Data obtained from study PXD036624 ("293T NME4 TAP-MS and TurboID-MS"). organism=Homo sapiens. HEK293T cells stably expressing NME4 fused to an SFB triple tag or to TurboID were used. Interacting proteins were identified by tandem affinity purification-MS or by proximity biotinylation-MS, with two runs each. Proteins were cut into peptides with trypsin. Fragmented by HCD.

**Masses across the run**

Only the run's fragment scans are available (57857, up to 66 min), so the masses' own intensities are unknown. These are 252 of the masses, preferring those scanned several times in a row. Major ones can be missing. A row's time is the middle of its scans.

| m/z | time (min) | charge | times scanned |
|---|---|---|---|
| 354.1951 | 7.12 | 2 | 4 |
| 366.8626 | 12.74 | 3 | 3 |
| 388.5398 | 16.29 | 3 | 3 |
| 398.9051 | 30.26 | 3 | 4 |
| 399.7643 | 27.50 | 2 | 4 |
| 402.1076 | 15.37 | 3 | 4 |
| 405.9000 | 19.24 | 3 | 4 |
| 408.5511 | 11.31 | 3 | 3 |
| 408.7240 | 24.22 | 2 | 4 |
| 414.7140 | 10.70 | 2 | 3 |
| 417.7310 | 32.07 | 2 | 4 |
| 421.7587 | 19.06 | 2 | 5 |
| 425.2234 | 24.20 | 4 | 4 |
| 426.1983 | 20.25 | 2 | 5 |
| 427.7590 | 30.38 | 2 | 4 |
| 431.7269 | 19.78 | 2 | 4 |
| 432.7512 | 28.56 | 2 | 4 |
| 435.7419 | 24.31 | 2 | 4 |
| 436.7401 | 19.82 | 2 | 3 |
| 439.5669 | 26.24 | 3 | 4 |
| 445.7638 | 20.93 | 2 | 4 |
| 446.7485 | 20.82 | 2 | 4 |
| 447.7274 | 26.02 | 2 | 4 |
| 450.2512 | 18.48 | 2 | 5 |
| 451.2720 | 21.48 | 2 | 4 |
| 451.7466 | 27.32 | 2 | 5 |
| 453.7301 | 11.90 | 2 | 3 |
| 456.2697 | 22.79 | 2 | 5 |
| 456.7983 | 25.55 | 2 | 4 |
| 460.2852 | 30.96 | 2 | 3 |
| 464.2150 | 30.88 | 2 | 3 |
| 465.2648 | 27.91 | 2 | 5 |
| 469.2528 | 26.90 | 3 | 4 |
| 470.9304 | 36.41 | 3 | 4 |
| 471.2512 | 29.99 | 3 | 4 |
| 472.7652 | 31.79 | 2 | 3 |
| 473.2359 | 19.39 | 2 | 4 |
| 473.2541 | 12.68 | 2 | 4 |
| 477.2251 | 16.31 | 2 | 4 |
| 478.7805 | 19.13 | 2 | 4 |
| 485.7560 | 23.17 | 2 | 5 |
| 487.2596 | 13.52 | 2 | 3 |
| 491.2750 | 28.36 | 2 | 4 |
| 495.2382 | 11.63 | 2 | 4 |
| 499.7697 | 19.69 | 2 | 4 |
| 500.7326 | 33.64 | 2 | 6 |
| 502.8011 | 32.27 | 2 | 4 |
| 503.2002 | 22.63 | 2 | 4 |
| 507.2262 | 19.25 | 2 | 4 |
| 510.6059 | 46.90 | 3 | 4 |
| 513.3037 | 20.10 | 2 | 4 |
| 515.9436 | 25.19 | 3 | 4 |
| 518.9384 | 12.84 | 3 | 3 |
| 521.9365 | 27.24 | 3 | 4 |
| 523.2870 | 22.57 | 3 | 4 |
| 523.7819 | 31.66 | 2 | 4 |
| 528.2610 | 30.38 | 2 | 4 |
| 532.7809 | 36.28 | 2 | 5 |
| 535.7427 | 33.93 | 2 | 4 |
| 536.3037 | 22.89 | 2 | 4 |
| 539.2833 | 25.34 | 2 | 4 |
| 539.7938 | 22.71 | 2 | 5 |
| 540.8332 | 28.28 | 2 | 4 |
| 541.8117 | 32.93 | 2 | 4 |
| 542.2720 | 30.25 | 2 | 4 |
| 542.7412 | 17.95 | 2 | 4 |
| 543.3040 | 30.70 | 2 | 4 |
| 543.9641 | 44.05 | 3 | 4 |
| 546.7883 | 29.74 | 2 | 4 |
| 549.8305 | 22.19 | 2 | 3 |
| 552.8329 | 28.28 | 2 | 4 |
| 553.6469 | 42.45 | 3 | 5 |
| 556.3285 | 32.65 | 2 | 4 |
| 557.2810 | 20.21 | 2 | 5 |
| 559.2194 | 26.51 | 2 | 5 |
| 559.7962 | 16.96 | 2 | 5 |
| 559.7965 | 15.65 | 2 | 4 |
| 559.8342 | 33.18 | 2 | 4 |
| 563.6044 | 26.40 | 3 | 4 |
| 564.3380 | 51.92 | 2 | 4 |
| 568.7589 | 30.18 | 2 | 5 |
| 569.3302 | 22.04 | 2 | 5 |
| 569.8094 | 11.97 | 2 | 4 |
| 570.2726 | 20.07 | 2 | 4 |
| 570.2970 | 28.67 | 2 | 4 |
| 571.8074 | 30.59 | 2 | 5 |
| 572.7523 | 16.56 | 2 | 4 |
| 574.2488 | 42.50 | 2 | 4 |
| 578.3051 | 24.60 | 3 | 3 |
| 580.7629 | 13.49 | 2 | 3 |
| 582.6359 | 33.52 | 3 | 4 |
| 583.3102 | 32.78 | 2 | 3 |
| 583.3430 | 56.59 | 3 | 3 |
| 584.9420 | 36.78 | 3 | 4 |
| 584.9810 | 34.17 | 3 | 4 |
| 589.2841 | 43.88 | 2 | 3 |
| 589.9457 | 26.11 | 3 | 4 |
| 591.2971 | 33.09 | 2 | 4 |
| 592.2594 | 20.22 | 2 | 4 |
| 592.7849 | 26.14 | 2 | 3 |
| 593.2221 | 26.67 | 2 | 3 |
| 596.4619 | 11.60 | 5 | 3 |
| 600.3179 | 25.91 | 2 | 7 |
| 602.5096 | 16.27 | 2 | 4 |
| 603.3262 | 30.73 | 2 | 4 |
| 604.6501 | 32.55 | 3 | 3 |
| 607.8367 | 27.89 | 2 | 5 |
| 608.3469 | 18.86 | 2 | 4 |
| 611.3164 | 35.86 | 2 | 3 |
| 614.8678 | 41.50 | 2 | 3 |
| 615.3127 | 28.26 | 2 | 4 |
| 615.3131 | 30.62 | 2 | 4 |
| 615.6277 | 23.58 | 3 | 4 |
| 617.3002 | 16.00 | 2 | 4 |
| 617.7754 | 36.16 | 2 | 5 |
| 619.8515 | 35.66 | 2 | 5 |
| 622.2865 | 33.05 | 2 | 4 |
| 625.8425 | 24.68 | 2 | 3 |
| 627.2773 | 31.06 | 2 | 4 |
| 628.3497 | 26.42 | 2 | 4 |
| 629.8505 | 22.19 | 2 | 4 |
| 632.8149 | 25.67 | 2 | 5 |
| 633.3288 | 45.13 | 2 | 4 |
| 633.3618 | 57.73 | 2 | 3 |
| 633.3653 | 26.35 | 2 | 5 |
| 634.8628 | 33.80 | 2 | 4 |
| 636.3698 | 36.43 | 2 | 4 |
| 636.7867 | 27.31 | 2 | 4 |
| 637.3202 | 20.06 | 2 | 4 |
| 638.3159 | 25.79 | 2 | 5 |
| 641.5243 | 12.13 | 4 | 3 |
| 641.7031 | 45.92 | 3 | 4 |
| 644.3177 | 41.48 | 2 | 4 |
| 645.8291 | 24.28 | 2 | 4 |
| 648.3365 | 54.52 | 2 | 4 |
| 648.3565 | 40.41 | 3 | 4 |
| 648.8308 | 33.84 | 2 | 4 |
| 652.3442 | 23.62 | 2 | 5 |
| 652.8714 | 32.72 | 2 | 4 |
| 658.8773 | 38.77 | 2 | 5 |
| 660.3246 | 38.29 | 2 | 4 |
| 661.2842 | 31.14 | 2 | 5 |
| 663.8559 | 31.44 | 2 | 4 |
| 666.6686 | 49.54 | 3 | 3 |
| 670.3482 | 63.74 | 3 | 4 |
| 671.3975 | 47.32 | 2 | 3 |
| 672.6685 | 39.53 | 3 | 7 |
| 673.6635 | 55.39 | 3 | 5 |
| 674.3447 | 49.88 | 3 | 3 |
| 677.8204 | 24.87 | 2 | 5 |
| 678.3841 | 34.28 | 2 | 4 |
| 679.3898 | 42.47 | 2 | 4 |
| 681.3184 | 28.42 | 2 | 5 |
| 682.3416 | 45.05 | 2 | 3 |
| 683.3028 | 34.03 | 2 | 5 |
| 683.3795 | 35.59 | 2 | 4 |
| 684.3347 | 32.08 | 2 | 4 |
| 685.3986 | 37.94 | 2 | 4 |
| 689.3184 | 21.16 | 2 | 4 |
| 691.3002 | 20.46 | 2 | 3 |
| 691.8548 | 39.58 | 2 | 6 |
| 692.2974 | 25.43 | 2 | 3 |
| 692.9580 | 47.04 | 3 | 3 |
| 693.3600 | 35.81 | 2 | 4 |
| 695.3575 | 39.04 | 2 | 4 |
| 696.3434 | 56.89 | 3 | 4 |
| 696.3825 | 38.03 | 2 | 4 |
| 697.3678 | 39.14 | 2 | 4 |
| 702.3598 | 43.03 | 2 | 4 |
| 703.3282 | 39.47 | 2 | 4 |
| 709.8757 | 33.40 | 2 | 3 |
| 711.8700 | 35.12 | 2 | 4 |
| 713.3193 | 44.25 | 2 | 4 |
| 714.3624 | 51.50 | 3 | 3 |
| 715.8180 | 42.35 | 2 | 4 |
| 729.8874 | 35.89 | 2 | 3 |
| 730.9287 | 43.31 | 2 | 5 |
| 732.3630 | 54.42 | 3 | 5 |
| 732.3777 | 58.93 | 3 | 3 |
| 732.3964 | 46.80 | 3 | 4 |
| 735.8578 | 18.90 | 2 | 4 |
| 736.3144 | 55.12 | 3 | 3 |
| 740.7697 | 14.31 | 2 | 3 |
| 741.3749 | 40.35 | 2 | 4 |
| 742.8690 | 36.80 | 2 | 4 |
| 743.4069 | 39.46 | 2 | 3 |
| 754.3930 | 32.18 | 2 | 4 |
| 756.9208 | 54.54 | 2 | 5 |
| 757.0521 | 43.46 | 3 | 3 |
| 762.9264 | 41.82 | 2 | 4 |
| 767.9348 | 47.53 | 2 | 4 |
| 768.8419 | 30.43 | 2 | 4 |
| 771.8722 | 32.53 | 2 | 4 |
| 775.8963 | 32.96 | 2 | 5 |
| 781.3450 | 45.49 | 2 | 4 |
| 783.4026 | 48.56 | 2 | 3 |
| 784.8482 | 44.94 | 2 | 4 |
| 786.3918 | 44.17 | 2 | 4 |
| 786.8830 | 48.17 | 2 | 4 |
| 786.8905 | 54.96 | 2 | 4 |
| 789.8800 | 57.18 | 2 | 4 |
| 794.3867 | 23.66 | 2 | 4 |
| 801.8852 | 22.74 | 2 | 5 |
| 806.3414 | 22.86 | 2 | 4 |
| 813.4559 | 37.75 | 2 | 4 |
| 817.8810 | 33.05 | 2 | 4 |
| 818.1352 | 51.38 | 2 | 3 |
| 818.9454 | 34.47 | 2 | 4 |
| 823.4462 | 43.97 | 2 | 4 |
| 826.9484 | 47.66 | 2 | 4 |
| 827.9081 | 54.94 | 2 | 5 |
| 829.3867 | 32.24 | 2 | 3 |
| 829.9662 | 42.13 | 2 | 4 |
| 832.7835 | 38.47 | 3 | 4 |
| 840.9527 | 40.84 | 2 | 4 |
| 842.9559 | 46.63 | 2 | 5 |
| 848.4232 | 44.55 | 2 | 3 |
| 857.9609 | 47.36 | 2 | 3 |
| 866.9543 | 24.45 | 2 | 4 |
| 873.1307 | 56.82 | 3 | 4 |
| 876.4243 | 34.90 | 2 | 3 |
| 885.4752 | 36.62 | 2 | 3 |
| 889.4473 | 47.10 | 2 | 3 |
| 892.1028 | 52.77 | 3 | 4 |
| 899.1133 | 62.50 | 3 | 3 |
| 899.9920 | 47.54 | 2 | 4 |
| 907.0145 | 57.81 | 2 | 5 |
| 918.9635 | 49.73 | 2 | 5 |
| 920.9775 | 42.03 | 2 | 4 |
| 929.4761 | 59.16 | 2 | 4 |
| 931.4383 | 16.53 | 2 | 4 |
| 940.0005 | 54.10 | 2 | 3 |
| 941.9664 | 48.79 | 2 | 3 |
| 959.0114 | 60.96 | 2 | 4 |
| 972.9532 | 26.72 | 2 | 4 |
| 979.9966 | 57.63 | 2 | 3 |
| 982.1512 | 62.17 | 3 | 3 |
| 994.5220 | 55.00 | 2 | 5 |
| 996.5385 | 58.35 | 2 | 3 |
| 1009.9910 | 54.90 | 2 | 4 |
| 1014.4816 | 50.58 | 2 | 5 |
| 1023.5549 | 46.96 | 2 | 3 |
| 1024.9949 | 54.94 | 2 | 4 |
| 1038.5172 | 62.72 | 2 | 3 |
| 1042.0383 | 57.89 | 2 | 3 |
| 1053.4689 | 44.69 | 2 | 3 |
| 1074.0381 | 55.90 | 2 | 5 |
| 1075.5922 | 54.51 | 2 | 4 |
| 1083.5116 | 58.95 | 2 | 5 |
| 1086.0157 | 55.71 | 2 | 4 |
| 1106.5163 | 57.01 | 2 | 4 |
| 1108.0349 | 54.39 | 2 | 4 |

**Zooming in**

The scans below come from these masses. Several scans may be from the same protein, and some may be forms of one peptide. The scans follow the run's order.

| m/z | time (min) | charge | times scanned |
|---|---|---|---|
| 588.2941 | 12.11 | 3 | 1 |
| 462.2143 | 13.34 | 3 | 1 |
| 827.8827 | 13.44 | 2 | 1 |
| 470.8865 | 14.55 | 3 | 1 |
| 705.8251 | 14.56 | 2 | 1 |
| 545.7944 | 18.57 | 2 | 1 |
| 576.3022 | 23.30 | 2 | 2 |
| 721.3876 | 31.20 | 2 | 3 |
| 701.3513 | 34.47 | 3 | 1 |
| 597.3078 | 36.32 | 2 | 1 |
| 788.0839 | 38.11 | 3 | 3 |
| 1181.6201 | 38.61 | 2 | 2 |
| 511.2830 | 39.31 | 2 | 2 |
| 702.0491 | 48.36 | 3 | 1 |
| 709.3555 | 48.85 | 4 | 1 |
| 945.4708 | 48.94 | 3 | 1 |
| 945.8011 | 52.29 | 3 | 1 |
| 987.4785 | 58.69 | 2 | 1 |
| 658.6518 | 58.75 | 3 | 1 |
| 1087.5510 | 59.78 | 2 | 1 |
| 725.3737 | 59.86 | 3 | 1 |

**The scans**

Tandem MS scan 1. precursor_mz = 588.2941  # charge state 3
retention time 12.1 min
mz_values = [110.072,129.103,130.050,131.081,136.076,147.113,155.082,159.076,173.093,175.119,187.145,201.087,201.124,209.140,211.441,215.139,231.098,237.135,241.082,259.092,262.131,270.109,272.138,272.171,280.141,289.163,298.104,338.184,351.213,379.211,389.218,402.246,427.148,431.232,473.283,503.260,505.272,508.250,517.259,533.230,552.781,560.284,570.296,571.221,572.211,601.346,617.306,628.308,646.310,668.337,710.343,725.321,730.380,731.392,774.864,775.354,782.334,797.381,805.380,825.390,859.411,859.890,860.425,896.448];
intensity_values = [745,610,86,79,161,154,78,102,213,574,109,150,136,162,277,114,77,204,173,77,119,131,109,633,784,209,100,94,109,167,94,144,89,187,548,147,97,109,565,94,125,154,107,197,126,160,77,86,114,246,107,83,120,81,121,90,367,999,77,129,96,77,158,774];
First choice: ITEADEKN[Deamidated]DRTSLNR - 0.85
Fragment ions:
175.119  y_1
187.145  a_2
215.139  b_2
272.138  y_2-NH3
289.163  y_2
402.246  y_3
431.232  y_7++
617.306  y_10++
710.343  y_12++
774.864  y_13++
825.390  y_14++

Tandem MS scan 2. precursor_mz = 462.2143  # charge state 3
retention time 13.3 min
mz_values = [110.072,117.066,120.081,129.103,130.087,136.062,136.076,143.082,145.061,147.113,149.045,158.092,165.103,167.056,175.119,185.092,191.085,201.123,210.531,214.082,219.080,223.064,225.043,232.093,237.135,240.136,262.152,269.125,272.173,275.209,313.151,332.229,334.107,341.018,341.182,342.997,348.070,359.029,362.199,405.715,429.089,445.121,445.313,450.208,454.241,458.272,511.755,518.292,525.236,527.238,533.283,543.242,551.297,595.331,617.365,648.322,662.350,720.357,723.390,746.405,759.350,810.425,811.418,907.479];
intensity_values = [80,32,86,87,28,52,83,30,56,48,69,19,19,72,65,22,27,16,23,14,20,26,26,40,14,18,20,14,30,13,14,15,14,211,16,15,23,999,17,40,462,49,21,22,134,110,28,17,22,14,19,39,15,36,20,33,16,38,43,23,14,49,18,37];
First choice: SGSMDPSGAHPSVR - 0.99
Fragment ions:
110.072  immonium H
117.066  a_2
145.061  b_2
158.092  y_1-NH3
175.119  y_1
214.082  b_3-H2O
232.093  b_3
313.151  PSGA internal
334.107  SMD internal
362.199  y_7++
405.715  y_8++
450.208  PSGAH internal
454.241  y_9++
458.272  y_4
511.755  y_10++
595.331  y_5
723.390  y_7
810.425  y_8
907.479  y_9

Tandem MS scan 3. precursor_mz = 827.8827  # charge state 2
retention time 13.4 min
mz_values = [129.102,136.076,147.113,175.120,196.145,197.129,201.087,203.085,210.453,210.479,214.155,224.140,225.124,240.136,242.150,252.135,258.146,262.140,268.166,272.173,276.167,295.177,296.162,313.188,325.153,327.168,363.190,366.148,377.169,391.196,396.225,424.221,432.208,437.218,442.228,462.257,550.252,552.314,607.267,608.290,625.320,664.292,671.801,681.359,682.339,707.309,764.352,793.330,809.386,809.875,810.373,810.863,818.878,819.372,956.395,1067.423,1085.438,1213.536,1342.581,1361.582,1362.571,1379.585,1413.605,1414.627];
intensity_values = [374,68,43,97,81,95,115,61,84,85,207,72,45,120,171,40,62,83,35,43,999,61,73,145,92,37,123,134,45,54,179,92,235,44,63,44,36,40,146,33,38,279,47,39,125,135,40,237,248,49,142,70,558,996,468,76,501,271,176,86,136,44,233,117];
First choice: QLAEKEYEGSEDTR - 0.99
Fragment ions:
136.076  immonium Y
175.120  y_1
201.087  AE internal
214.155  a_2
224.140  b_2-H2O
225.124  b_2-NH3
240.136  EK-H2O internal
242.150  b_2
258.146  EK internal
276.167  y_2
295.177  b_3-H2O
296.162  b_3-NH3
313.188  b_3
391.196  y_3
424.221  b_4-H2O
442.228  b_4
550.252  EKEY internal
552.314  b_5-H2O
607.267  y_5
664.292  y_6
671.801  y_11++
681.359  b_6-H2O
682.339  b_6-NH3
707.309  y_12++
793.330  y_7
818.878  p-H2O++
819.372  p-NH3++
956.395  y_8
1067.423  y_9-H2O
1085.438  y_9
1213.536  y_10
1342.581  y_11
1361.582  b_12-H2O
1362.571  b_12-NH3
1379.585  b_12
1413.605  y_12

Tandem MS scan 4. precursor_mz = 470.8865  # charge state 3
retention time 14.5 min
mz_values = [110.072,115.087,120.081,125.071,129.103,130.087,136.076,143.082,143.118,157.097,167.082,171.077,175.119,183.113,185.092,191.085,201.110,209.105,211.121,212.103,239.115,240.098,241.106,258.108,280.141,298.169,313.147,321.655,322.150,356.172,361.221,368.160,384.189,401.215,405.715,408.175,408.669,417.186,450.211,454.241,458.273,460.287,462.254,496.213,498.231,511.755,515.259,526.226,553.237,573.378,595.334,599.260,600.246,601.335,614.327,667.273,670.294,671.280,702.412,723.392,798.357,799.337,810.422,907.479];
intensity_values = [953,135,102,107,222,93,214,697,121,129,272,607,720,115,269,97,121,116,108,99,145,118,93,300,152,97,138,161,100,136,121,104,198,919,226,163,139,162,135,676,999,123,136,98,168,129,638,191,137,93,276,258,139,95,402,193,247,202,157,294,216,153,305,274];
Relative to scan 2, the neutral mass is about 26.02 Da heavier. The peaks in common include scan 2's y_4, y_5, y_7, y_8, y_8++, y_9, y_9++ and y_10++. Shifted by that mass: scan 2's b_2 to 171.077, b_3 to 258.108.
First choice: [Delta:H(2)C(2)]-SGSMDPSGAHPSVR - 0.85
Fragment ions:
110.072  immonium H
143.082  a_2
157.097  PS-CO internal
167.082  PS-H2O internal
171.077  b_2
175.119  y_1
185.092  PS internal
209.105  AH internal
240.098  b_3-H2O
258.108  b_3
298.169  y_5++
322.150  HPS internal
361.221  y_3
405.715  y_8++
450.211  PSGAH internal
454.241  y_9++
458.273  y_4
511.755  y_10++
595.334  y_5
723.392  y_7
810.422  y_8
907.479  y_9

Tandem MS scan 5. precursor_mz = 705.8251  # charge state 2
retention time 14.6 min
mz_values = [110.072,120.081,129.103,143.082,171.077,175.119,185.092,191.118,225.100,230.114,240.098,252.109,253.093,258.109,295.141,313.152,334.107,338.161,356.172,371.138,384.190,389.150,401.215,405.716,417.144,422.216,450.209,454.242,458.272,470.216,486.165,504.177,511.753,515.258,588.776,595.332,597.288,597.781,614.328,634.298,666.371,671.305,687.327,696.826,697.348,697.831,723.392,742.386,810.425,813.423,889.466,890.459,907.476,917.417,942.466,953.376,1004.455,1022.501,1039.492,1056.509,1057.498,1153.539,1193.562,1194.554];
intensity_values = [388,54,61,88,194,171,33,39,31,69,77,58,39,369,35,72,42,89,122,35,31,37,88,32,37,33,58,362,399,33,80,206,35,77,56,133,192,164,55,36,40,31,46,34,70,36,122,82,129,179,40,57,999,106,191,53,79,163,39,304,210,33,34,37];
The same neutral mass as scan 4, at another charge and at about the same time. Recurring here: scan 4's y_4, y_5, y_7, y_8, y_8++, y_9, y_9++ and y_10++.
First choice: [Delta:H(2)C(2)]-SGSMDPSGAHPSVR - 0.80
Fragment ions:
110.072  immonium H
143.082  a_2
171.077  b_2
175.119  y_1
185.092  PS internal
230.114  a_3
240.098  b_3-H2O
258.109  b_3
313.152  PSGA internal
334.107  SMD internal
371.138  b_4-H2O
389.150  b_4
405.716  y_8++
450.209  PSGAH internal
454.242  y_9++
458.272  y_4
486.165  b_5-H2O
504.177  b_5
511.753  y_10++
595.332  y_5
666.371  y_6
696.826  p-H2O++
723.392  y_7
810.425  y_8
889.466  y_9-H2O
907.476  y_9
953.376  b_10
1022.501  y_10
1153.539  y_11

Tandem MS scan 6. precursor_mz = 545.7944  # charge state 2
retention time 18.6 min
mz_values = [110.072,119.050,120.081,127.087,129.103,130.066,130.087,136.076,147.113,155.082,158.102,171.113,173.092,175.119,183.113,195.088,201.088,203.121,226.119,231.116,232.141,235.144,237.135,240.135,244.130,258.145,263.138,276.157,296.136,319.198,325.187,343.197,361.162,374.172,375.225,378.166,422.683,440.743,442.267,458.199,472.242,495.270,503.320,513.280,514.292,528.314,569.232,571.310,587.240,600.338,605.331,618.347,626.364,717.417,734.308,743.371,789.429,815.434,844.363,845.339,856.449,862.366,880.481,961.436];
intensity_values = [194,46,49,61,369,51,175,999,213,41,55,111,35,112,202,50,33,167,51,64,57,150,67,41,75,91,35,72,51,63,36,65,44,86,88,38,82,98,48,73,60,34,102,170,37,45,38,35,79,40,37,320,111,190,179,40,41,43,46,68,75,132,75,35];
First choice: [Gln->pyro-Glu]-QVYVDKVEK - 0.99
Fragment ions:
129.103  y_1-H2O
130.087  y_1-NH3
136.076  immonium Y
147.113  y_1
183.113  a_2
235.144  VY-CO internal
244.130  DK internal
258.145  y_2-H2O
263.138  VY internal
276.157  y_2
343.197  VDK internal
374.172  b_3
375.225  y_3
378.166  YVD internal
440.743  y_7++
442.267  VDKV internal
472.242  DKVE internal
503.320  y_4
600.338  y_5-H2O
618.347  y_5
717.417  y_6
815.434  b_7
880.481  y_7

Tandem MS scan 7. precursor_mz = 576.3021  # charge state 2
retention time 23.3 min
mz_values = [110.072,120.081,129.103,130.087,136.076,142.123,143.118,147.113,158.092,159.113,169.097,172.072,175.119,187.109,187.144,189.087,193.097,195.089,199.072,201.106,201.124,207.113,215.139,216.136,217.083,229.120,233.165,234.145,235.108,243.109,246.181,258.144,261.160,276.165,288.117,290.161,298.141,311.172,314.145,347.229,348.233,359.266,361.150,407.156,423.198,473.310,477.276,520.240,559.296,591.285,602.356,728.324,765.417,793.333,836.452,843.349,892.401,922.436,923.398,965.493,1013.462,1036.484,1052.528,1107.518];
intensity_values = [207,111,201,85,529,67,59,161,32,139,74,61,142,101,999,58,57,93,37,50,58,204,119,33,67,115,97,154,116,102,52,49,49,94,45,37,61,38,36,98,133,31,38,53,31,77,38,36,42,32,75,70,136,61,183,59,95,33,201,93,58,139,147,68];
First choice: VSEAYENLVK - 0.99
Fragment ions:
129.103  y_1-H2O
130.087  y_1-NH3
136.076  immonium Y
147.113  y_1
159.113  a_2
169.097  b_2-H2O
187.109  b_2
246.181  y_2
298.141  b_3-H2O
359.266  y_3
407.156  YEN internal
473.310  y_4
520.240  YENL internal
602.356  y_5
765.417  y_6
793.333  b_7
836.452  y_7
965.493  y_8
1052.528  y_9

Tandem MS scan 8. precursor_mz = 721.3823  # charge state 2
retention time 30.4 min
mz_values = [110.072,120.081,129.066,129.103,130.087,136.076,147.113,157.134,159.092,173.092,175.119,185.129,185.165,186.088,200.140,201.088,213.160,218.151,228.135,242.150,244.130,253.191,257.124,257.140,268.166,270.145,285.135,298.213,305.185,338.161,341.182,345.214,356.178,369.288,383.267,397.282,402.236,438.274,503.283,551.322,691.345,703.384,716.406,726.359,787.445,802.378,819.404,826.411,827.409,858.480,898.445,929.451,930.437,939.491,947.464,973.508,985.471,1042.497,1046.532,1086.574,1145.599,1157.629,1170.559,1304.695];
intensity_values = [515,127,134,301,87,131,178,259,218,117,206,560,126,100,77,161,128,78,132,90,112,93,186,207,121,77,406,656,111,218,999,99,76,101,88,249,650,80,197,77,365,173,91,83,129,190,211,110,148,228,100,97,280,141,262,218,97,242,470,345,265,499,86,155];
First choice: HFALDAAATVAAQR - 0.99
Fragment ions:
110.072  immonium H
120.081  immonium F
175.119  y_1
242.150  VAA internal
244.130  AAT internal
257.140  a_2
285.135  b_2
338.161  b_3-H2O
356.178  b_3
716.406  y_7
726.359  b_7
787.445  y_8
858.480  y_9
898.445  b_9
973.508  y_10
1157.629  y_12
1304.695  y_13

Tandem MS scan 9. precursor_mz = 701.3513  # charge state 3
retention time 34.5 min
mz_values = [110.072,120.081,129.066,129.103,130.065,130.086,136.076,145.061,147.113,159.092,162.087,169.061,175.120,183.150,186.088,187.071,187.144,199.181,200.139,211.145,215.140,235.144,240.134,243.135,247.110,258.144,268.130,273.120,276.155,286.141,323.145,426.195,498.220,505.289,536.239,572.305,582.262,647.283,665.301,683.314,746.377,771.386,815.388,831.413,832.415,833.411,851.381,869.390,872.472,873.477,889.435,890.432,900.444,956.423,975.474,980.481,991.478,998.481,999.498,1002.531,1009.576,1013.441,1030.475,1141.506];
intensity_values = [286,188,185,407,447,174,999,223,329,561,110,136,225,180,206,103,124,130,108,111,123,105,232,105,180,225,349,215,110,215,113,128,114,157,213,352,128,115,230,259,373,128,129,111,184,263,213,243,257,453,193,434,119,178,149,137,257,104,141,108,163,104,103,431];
First choice: AGSGLLSHSSTLTGSPIMEEK - 0.99
Fragment ions:
110.072  immonium H
129.066  b_2
129.103  y_1-H2O
130.086  y_1-NH3
147.113  y_1
258.144  y_2-H2O
273.120  b_4
276.155  y_2
536.239  y_4
746.377  y_6
833.411  y_7
890.432  y_8
980.481  b_11-H2O
991.478  y_9

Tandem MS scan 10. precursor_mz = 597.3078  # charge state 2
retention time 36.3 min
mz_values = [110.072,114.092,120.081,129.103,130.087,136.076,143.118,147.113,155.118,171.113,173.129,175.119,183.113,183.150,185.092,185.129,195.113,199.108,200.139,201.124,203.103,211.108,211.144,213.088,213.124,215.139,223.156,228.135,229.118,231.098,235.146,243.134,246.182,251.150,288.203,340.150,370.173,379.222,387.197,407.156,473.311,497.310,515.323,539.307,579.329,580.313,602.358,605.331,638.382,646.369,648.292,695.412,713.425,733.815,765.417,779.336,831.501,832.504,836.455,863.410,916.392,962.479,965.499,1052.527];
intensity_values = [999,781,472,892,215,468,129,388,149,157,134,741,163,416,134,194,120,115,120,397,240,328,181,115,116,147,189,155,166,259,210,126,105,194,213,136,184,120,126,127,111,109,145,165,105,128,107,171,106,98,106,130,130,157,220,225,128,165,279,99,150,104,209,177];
Against scan 7, this peptide measures about 42.01 Da heavier. Recurring here: that scan's y_1, y_2, y_4, y_5, y_6, y_7, y_8 and y_9. Shifted by that mass: that scan's b_2 to 229.118.
First choice: [Acetyl]-VSEAYENLVK - 0.80
Fragment ions:
114.092  a_1
129.103  y_1-H2O
130.087  y_1-NH3
136.076  immonium Y
147.113  y_1
201.124  a_2
211.108  b_2-H2O
229.118  b_2
246.182  y_2
340.150  b_3-H2O
407.156  YEN internal
473.311  y_4
602.358  y_5
765.417  y_6
836.455  y_7
965.499  y_8
1052.527  y_9

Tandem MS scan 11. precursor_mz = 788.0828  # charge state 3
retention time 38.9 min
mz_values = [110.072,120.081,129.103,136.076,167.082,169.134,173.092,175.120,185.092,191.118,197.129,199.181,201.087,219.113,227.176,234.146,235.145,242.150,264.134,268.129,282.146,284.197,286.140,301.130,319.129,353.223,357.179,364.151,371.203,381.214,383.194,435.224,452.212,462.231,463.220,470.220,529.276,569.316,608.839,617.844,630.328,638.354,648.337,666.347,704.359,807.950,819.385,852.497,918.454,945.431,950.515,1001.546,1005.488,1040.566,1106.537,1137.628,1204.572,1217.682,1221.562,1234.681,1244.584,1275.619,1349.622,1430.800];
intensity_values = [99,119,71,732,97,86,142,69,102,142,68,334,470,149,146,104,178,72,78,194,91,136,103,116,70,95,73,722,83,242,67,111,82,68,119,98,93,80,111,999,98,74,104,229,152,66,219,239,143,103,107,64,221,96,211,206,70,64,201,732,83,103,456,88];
First choice: AEYVPSTPSPVPPSTPLLSAHSK - 0.99
Fragment ions:
110.072  immonium H
129.103  y_1-H2O
136.076  immonium Y
167.082  PS-H2O internal
169.134  VP-CO internal
173.092  a_2
185.092  PS internal
197.129  VP internal
201.087  b_2
234.146  y_2
264.134  PSP-H2O internal
268.129  PST-H2O internal
282.146  PSP internal
286.140  PST internal
364.151  b_3
371.203  y_3
381.214  PSPV internal
383.194  PSTP internal
435.224  a_4
463.220  b_4
529.276  y_5
569.316  y_11++
608.839  y_12-H2O++
617.844  y_12++
807.950  y_16++
852.497  y_8
950.515  y_19++
1040.566  y_10
1137.628  y_11
1234.681  y_12
1430.800  y_14
Apparently also in the isolation window: ILGADTSVDLEETGR [z=2] - y_1 175.120, b_2 227.176, b_3 284.197, y_4 462.231, y_6 704.359, y_7 819.385, y_8 918.454, y_9 1005.488, y_10 1106.537, y_11 1221.562, y_13 1349.622

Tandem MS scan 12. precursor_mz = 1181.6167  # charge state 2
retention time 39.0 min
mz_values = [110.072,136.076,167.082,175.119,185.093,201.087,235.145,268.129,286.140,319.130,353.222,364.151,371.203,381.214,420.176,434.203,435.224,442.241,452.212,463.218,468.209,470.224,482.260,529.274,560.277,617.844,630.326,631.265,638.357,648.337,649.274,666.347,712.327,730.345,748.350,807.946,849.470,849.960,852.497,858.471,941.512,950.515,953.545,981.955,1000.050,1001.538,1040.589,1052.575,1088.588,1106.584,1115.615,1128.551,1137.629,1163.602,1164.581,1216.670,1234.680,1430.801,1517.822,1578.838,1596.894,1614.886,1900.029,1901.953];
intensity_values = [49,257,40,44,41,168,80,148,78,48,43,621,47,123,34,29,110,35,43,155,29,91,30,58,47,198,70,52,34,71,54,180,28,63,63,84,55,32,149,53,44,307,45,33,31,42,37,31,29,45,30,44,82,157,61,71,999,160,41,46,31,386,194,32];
The same neutral mass as scan 11, in a different charge state and at about the same time. Shared peaks include that scan's y_5, y_8, y_11, y_12, y_12++, y_14, y_16++ and y_19++.
First choice: AEYVPSTPSPVPPSTPLLSAHSK - 0.99
Fragment ions:
110.072  immonium H
136.076  immonium Y
167.082  PS-H2O internal
185.093  PS internal
201.087  b_2
268.129  PST-H2O internal
286.140  PST internal
364.151  b_3
371.203  y_3
381.214  PSPV internal
435.224  a_4
442.241  y_4
463.218  b_4
470.224  PSTPS internal
529.274  y_5
560.277  b_5
617.844  y_12++
730.345  b_7-H2O
748.350  b_7
807.946  y_16++
849.470  y_17-H2O++
849.960  y_17-NH3++
852.497  y_8
858.471  y_17++
941.512  y_19-H2O++
950.515  y_19++
953.545  y_9
1000.050  y_20++
1128.551  b_11
1137.629  y_11
1216.670  y_12-H2O
1234.680  y_12
1430.801  y_14
1517.822  y_15
1614.886  y_16
1900.029  y_19

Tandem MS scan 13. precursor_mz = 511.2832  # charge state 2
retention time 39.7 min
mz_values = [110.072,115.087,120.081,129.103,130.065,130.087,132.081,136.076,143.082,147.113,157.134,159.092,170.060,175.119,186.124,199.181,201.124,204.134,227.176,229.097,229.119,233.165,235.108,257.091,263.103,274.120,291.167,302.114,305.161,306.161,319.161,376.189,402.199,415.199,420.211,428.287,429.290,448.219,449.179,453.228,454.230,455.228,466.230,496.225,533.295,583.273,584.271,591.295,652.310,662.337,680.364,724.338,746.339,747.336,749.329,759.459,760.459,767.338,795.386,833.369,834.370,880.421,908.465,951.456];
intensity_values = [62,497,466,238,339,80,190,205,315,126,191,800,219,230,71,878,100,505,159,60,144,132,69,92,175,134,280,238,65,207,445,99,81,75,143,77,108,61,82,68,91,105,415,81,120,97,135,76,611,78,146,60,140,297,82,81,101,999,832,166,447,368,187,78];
First choice: LIDFLESGK - 0.99
Fragment ions:
120.081  immonium F
129.103  y_1-H2O
130.087  y_1-NH3
147.113  y_1
186.124  y_2-H2O
199.181  a_2
204.134  y_2
227.176  b_2
291.167  y_3
376.189  IDF internal
402.199  y_4-H2O
420.211  y_4
533.295  y_5
680.364  y_6
795.386  y_7
908.465  y_8

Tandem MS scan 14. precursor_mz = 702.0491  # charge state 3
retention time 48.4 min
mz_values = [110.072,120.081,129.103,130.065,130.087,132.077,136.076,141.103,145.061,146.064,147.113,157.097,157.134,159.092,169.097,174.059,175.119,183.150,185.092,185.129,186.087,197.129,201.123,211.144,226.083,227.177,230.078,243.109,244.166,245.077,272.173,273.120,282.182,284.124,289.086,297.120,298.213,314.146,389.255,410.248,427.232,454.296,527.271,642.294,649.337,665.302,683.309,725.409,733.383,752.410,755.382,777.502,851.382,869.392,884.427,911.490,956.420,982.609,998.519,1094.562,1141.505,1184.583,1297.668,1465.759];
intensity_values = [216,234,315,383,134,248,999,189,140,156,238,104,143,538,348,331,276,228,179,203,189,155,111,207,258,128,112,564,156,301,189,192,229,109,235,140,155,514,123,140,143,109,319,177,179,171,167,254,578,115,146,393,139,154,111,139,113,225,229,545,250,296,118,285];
First choice: NQALLVPALGESWGHAATIR - 0.99
Fragment ions:
110.072  immonium H
159.092  immonium W
175.119  y_1
226.083  b_2-NH3
243.109  b_2
282.182  PAL internal
297.120  b_3-NH3
298.213  ALL internal
314.146  b_3
389.255  y_3
427.232  b_4
649.337  y_12++
725.409  y_7
733.383  y_14++
911.490  y_8
998.519  y_9
1184.583  y_11
1297.668  y_12
1465.759  y_14

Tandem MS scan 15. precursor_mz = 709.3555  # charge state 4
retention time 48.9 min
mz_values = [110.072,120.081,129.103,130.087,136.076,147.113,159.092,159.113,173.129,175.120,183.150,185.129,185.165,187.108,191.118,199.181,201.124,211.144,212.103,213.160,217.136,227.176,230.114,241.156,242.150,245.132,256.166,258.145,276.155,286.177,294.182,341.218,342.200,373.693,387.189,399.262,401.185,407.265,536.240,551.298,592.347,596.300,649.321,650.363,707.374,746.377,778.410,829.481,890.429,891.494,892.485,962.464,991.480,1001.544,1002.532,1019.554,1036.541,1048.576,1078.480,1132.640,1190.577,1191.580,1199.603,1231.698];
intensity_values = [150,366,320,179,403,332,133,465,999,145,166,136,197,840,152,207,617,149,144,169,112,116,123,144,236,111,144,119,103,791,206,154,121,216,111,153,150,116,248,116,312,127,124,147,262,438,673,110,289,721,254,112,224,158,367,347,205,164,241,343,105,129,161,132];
Compared with scan 9, this peptide measures about 732.36 Da heavier. Shared peaks include that scan's y_1, y_2, y_4, y_6, y_8 and y_9.
First choice: SLMSISNAGSGLLSHSSTLTGSPIMEEK - 0.90
Fragment ions:
110.072  immonium H
129.103  y_1-H2O
130.087  y_1-NH3
147.113  y_1
173.129  a_2
201.124  b_2
258.145  y_2-H2O
276.155  y_2
373.693  y_6++
387.189  y_3-H2O
401.185  b_4-H2O
536.240  y_4
649.321  y_5
746.377  y_6
890.429  y_8
991.480  y_9
1199.603  y_24-H2O++
Apparently also in the isolation window: SVVLQLADGQIFK [z=2] - b_2 187.108, b_3 286.177, y_2 294.182, b_4 399.262, y_3 407.265, y_5 592.347, y_6 707.374, y_7 778.410, y_8 891.494, y_9 1019.554, y_10 1132.640

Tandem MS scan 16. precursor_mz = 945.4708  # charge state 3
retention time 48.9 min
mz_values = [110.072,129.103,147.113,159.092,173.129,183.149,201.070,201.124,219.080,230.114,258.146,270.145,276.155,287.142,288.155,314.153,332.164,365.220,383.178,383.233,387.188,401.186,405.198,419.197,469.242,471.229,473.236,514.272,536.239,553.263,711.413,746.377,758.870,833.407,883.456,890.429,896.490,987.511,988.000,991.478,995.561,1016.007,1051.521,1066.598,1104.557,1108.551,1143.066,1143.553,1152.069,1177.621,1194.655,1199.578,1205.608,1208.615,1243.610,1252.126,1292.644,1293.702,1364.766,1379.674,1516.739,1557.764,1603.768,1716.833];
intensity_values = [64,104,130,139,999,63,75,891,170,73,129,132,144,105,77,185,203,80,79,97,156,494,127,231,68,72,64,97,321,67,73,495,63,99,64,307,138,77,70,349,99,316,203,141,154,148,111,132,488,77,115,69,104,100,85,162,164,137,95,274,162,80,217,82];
Same neutral mass as scan 15, in a different charge state and at about the same time. Recurring here: scan 15's b_2, y_1, y_2, y_4, y_6, y_8 and y_9.
First choice: SLMSISNAGSGLLSHSSTLTGSPIMEEK - 0.99
Fragment ions:
110.072  immonium H
129.103  y_1-H2O
147.113  y_1
173.129  a_2
201.070  MS-H2O internal
201.124  b_2
219.080  MS internal
258.146  y_2-H2O
270.145  SIS-H2O internal
276.155  y_2
288.155  SIS internal
314.153  b_3-H2O
332.164  b_3
387.188  y_3-H2O
401.186  b_4-H2O
405.198  y_3
419.197  b_4
471.229  PIME internal
514.272  b_5-H2O
536.239  y_4
746.377  y_6
758.870  y_14++
833.407  y_7
890.429  y_8
991.478  y_9
1016.007  y_20++
1051.521  y_21++
1104.557  y_10
1108.551  y_22++
1143.066  y_23-H2O++
1143.553  y_23-NH3++
1152.069  y_23++
1205.608  y_11
1208.615  y_24++
1243.610  y_25-NH3++
1252.126  y_25++
1292.644  y_12
1379.674  y_13
1516.739  y_14
1603.768  y_15
1716.833  y_16

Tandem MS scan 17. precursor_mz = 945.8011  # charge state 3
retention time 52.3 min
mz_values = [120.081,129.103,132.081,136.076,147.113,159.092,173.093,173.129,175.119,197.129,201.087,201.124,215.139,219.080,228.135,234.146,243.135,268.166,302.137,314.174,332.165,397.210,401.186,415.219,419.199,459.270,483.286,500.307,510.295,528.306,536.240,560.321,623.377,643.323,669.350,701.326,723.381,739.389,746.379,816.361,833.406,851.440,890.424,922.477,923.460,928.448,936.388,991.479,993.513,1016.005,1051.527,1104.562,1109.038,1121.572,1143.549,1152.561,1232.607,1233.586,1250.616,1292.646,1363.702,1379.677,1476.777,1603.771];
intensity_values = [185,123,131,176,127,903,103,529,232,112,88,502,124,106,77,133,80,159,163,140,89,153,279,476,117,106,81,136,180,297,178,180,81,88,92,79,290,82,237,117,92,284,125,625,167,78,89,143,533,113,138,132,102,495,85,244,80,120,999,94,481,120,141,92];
Against scan 15, the neutral mass is about 0.99 Da heavier. The peaks in common include scan 15's b_2, y_1, y_4, y_6, y_8 and y_9.
First choice: SLMSISN[Deamidated]AGSGLLSHSSTLTGSPIMEEK - 0.98
Fragment ions:
129.103  y_1-H2O
147.113  y_1
173.129  a_2
201.124  b_2
332.165  b_3
401.186  b_4-H2O
419.199  b_4
536.240  y_4
746.379  y_6
833.406  y_7
890.424  y_8
991.479  y_9
1016.005  y_20++
1051.527  y_21++
1104.562  y_10
1109.038  y_22++
1143.549  y_23-H2O++
1152.561  y_23++
1232.607  b_13
1292.646  y_12
1379.677  y_13
1603.771  y_15

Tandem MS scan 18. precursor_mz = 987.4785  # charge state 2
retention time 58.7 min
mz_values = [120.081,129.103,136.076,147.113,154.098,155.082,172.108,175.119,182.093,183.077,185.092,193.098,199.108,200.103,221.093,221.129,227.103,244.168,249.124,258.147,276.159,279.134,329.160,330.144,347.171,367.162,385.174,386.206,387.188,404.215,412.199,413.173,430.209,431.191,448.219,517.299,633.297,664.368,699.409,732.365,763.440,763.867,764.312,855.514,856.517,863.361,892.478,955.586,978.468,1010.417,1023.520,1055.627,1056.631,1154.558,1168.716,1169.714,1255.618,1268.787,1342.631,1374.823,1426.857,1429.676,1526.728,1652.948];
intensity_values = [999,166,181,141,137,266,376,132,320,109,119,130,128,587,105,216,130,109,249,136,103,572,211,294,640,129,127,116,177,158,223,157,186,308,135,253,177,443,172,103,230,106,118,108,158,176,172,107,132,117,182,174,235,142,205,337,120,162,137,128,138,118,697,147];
First choice: QAFTPSSTMMEVFLQEK - 0.90
Fragment ions:
120.081  immonium F
129.103  y_1-H2O
147.113  y_1
172.108  a_2
182.093  b_2-H2O
183.077  b_2-NH3
185.092  PS internal
199.108  TP internal
200.103  b_2
221.129  FT-CO internal
249.124  FT internal
258.147  y_2-H2O
276.159  y_2
329.160  b_3-H2O
330.144  b_3-NH3
347.171  b_3
386.206  y_3-H2O
387.188  y_3-NH3
404.215  y_3
430.209  b_4-H2O
431.191  b_4-NH3
448.219  b_4
517.299  y_4
664.368  y_5
763.440  y_6
763.867  y_13++
892.478  y_7
978.468  p-H2O++
1023.520  y_8
1154.558  y_9
1255.618  y_10
1342.631  y_11
1429.676  y_12
1526.728  y_13

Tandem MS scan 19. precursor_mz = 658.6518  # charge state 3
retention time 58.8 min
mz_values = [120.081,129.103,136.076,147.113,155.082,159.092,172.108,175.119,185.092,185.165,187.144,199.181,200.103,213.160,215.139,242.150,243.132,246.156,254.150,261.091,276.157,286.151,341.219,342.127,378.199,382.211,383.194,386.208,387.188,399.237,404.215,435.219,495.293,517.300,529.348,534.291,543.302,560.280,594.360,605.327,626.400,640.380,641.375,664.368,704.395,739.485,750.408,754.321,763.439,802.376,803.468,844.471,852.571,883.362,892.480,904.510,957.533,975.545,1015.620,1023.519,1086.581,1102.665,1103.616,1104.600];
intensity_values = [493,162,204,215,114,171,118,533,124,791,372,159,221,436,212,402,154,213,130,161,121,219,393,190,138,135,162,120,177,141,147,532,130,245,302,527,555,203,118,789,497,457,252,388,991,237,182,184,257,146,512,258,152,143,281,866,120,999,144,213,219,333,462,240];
The same neutral mass as scan 18, at another charge and at about the same time. Shared peaks include that scan's y_1, y_2, y_3, y_4, y_5, y_6, y_7 and y_8.
First choice: QAFTPSSTMMEVFLQEK - 0.99
Fragment ions:
120.081  immonium F
129.103  y_1-H2O
147.113  y_1
172.108  a_2
200.103  b_2
276.157  y_2
386.208  y_3-H2O
387.188  y_3-NH3
404.215  y_3
517.300  y_4
664.368  y_5
763.439  y_6
802.376  b_8-H2O
892.480  y_7
1023.519  y_8
Apparently also in the isolation window: VLQATVVAVGSGSK [z=2] - b_2 213.160, b_3 341.219, y_4 378.199, y_5 435.219, y_6 534.291, y_7 605.327, y_8 704.395, y_9 803.468, y_10 904.510, y_11 975.545, y_12 1103.616

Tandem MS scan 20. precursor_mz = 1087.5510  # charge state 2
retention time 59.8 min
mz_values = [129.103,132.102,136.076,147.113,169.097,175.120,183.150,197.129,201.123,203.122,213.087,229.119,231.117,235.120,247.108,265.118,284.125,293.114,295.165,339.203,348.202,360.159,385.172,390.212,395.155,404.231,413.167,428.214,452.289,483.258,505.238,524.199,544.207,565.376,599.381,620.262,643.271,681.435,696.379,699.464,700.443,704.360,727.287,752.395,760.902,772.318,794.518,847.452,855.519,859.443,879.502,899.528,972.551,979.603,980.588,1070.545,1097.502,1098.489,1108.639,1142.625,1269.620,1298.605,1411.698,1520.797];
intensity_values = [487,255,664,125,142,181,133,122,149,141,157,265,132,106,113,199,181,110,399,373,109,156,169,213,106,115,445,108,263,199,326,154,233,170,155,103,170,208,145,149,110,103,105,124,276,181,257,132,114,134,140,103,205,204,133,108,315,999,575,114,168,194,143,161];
First choice: KTPIQILGQEPDAEMVEYL - 0.90
Fragment ions:
132.102  y_1
136.076  immonium Y
284.125  PDA internal
295.165  y_2
339.203  PIQ internal
360.159  EMV internal
413.167  EPDA internal
428.214  LGQE internal
452.289  PIQI internal
544.207  PDAEM internal
565.376  PIQIL internal
681.435  b_6
696.379  b_13++
752.395  b_14-NH3++
760.902  b_14++
794.518  b_7
979.603  b_9
1108.639  b_10
1520.797  b_14

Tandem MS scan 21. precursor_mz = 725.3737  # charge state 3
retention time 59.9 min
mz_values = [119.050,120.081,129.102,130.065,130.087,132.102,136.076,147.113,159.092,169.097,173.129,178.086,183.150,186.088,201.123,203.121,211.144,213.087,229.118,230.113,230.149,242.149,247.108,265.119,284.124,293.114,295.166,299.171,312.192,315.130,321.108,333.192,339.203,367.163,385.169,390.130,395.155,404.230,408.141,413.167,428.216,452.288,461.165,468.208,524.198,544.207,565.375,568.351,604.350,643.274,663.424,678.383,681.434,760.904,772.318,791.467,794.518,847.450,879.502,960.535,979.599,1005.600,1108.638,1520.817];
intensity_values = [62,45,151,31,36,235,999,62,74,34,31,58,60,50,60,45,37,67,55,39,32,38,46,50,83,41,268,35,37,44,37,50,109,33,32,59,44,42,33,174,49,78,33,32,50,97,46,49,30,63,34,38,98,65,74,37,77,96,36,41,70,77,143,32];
The same neutral mass as scan 20, in a different charge state and at about the same time. Shared peaks include that scan's b_6, b_7, b_9, b_10, b_14, b_14++, y_1 and y_2.
First choice: KTPIQILGQEPDAEMVEYL - 0.99
Fragment ions:
132.102  y_1
136.076  immonium Y
183.150  PI-CO internal
186.088  GQ internal
201.123  VE-CO internal
211.144  PI internal
213.087  PD internal
229.118  VE internal
230.149  b_2
242.149  IQ internal
265.119  EY-CO internal
284.124  PDA internal
293.114  EY internal
295.166  y_2
299.171  LGQ internal
312.192  TPI internal
315.130  GQE internal
339.203  PIQ internal
413.167  EPDA internal
428.216  LGQE internal
452.288  PIQI internal
544.207  PDAEM internal
565.375  PIQIL internal
568.351  b_5
643.274  PDAEMV internal
663.424  b_6-H2O
681.434  b_6
760.904  b_14++
794.518  b_7
979.599  b_9
1108.638  b_10
1520.817  b_14

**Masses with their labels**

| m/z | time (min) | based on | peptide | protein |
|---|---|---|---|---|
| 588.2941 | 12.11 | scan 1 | ITEADEKN[Deamidated]DRTSLNR | MRPL46 |
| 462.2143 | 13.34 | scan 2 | SGSMDPSGAHPSVR | KHDRBS1 |
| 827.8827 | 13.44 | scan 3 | QLAEKEYEGSEDTR | AMOT |
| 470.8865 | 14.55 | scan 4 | [Delta:H(2)C(2)]-SGSMDPSGAHPSVR | KHDRBS1 |
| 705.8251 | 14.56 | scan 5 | [Delta:H(2)C(2)]-SGSMDPSGAHPSVR (uncertain) | KHDRBS1, if the peptide is right |
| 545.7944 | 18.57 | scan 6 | [Gln->pyro-Glu]-QVYVDKVEK | AMOT |
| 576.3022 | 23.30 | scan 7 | VSEAYENLVK | AMOT |
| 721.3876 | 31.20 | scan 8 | HFALDAAATVAAQR | AMOT |
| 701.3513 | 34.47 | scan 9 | AGSGLLSHSSTLTGSPIMEEK | AMOT |
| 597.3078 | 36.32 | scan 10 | [Acetyl]-VSEAYENLVK (uncertain) | AMOT, if the peptide is right |
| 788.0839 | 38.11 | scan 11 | AEYVPSTPSPVPPSTPLLSAHSK | AMOT |
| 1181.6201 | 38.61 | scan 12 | AEYVPSTPSPVPPSTPLLSAHSK | AMOT |
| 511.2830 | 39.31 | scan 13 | LIDFLESGK | DDX17 |
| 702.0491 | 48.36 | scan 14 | NQALLVPALGESWGHAATIR | RAD51C |
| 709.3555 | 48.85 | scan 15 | SLMSISNAGSGLLSHSSTLTGSPIMEEK | AMOT |
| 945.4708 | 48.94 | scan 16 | SLMSISNAGSGLLSHSSTLTGSPIMEEK | AMOT |
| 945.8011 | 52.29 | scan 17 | SLMSISN[Deamidated]AGSGLLSHSSTLTGSPIMEEK | AMOT |
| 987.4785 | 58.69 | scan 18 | QAFTPSSTMMEVFLQEK | UBAP2L |
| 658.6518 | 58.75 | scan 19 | QAFTPSSTMMEVFLQEK | UBAP2L |
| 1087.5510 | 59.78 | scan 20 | KTPIQILGQEPDAEMVEYL | AMOT |
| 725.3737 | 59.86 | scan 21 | KTPIQILGQEPDAEMVEYL | AMOT |

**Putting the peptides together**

- Scans 3, 6, 7, 8, 9, 11, 12, 15, 16, 17, 20 and 21: 8 peptides of Angiomotin (AMOT, Q4VCS5). These scans cover residues 472-481, 521-534, 597-605, 693-706, 787-814, 834-856 and 1065-1083 of its 1084 residues. Scan 10 may belong here too.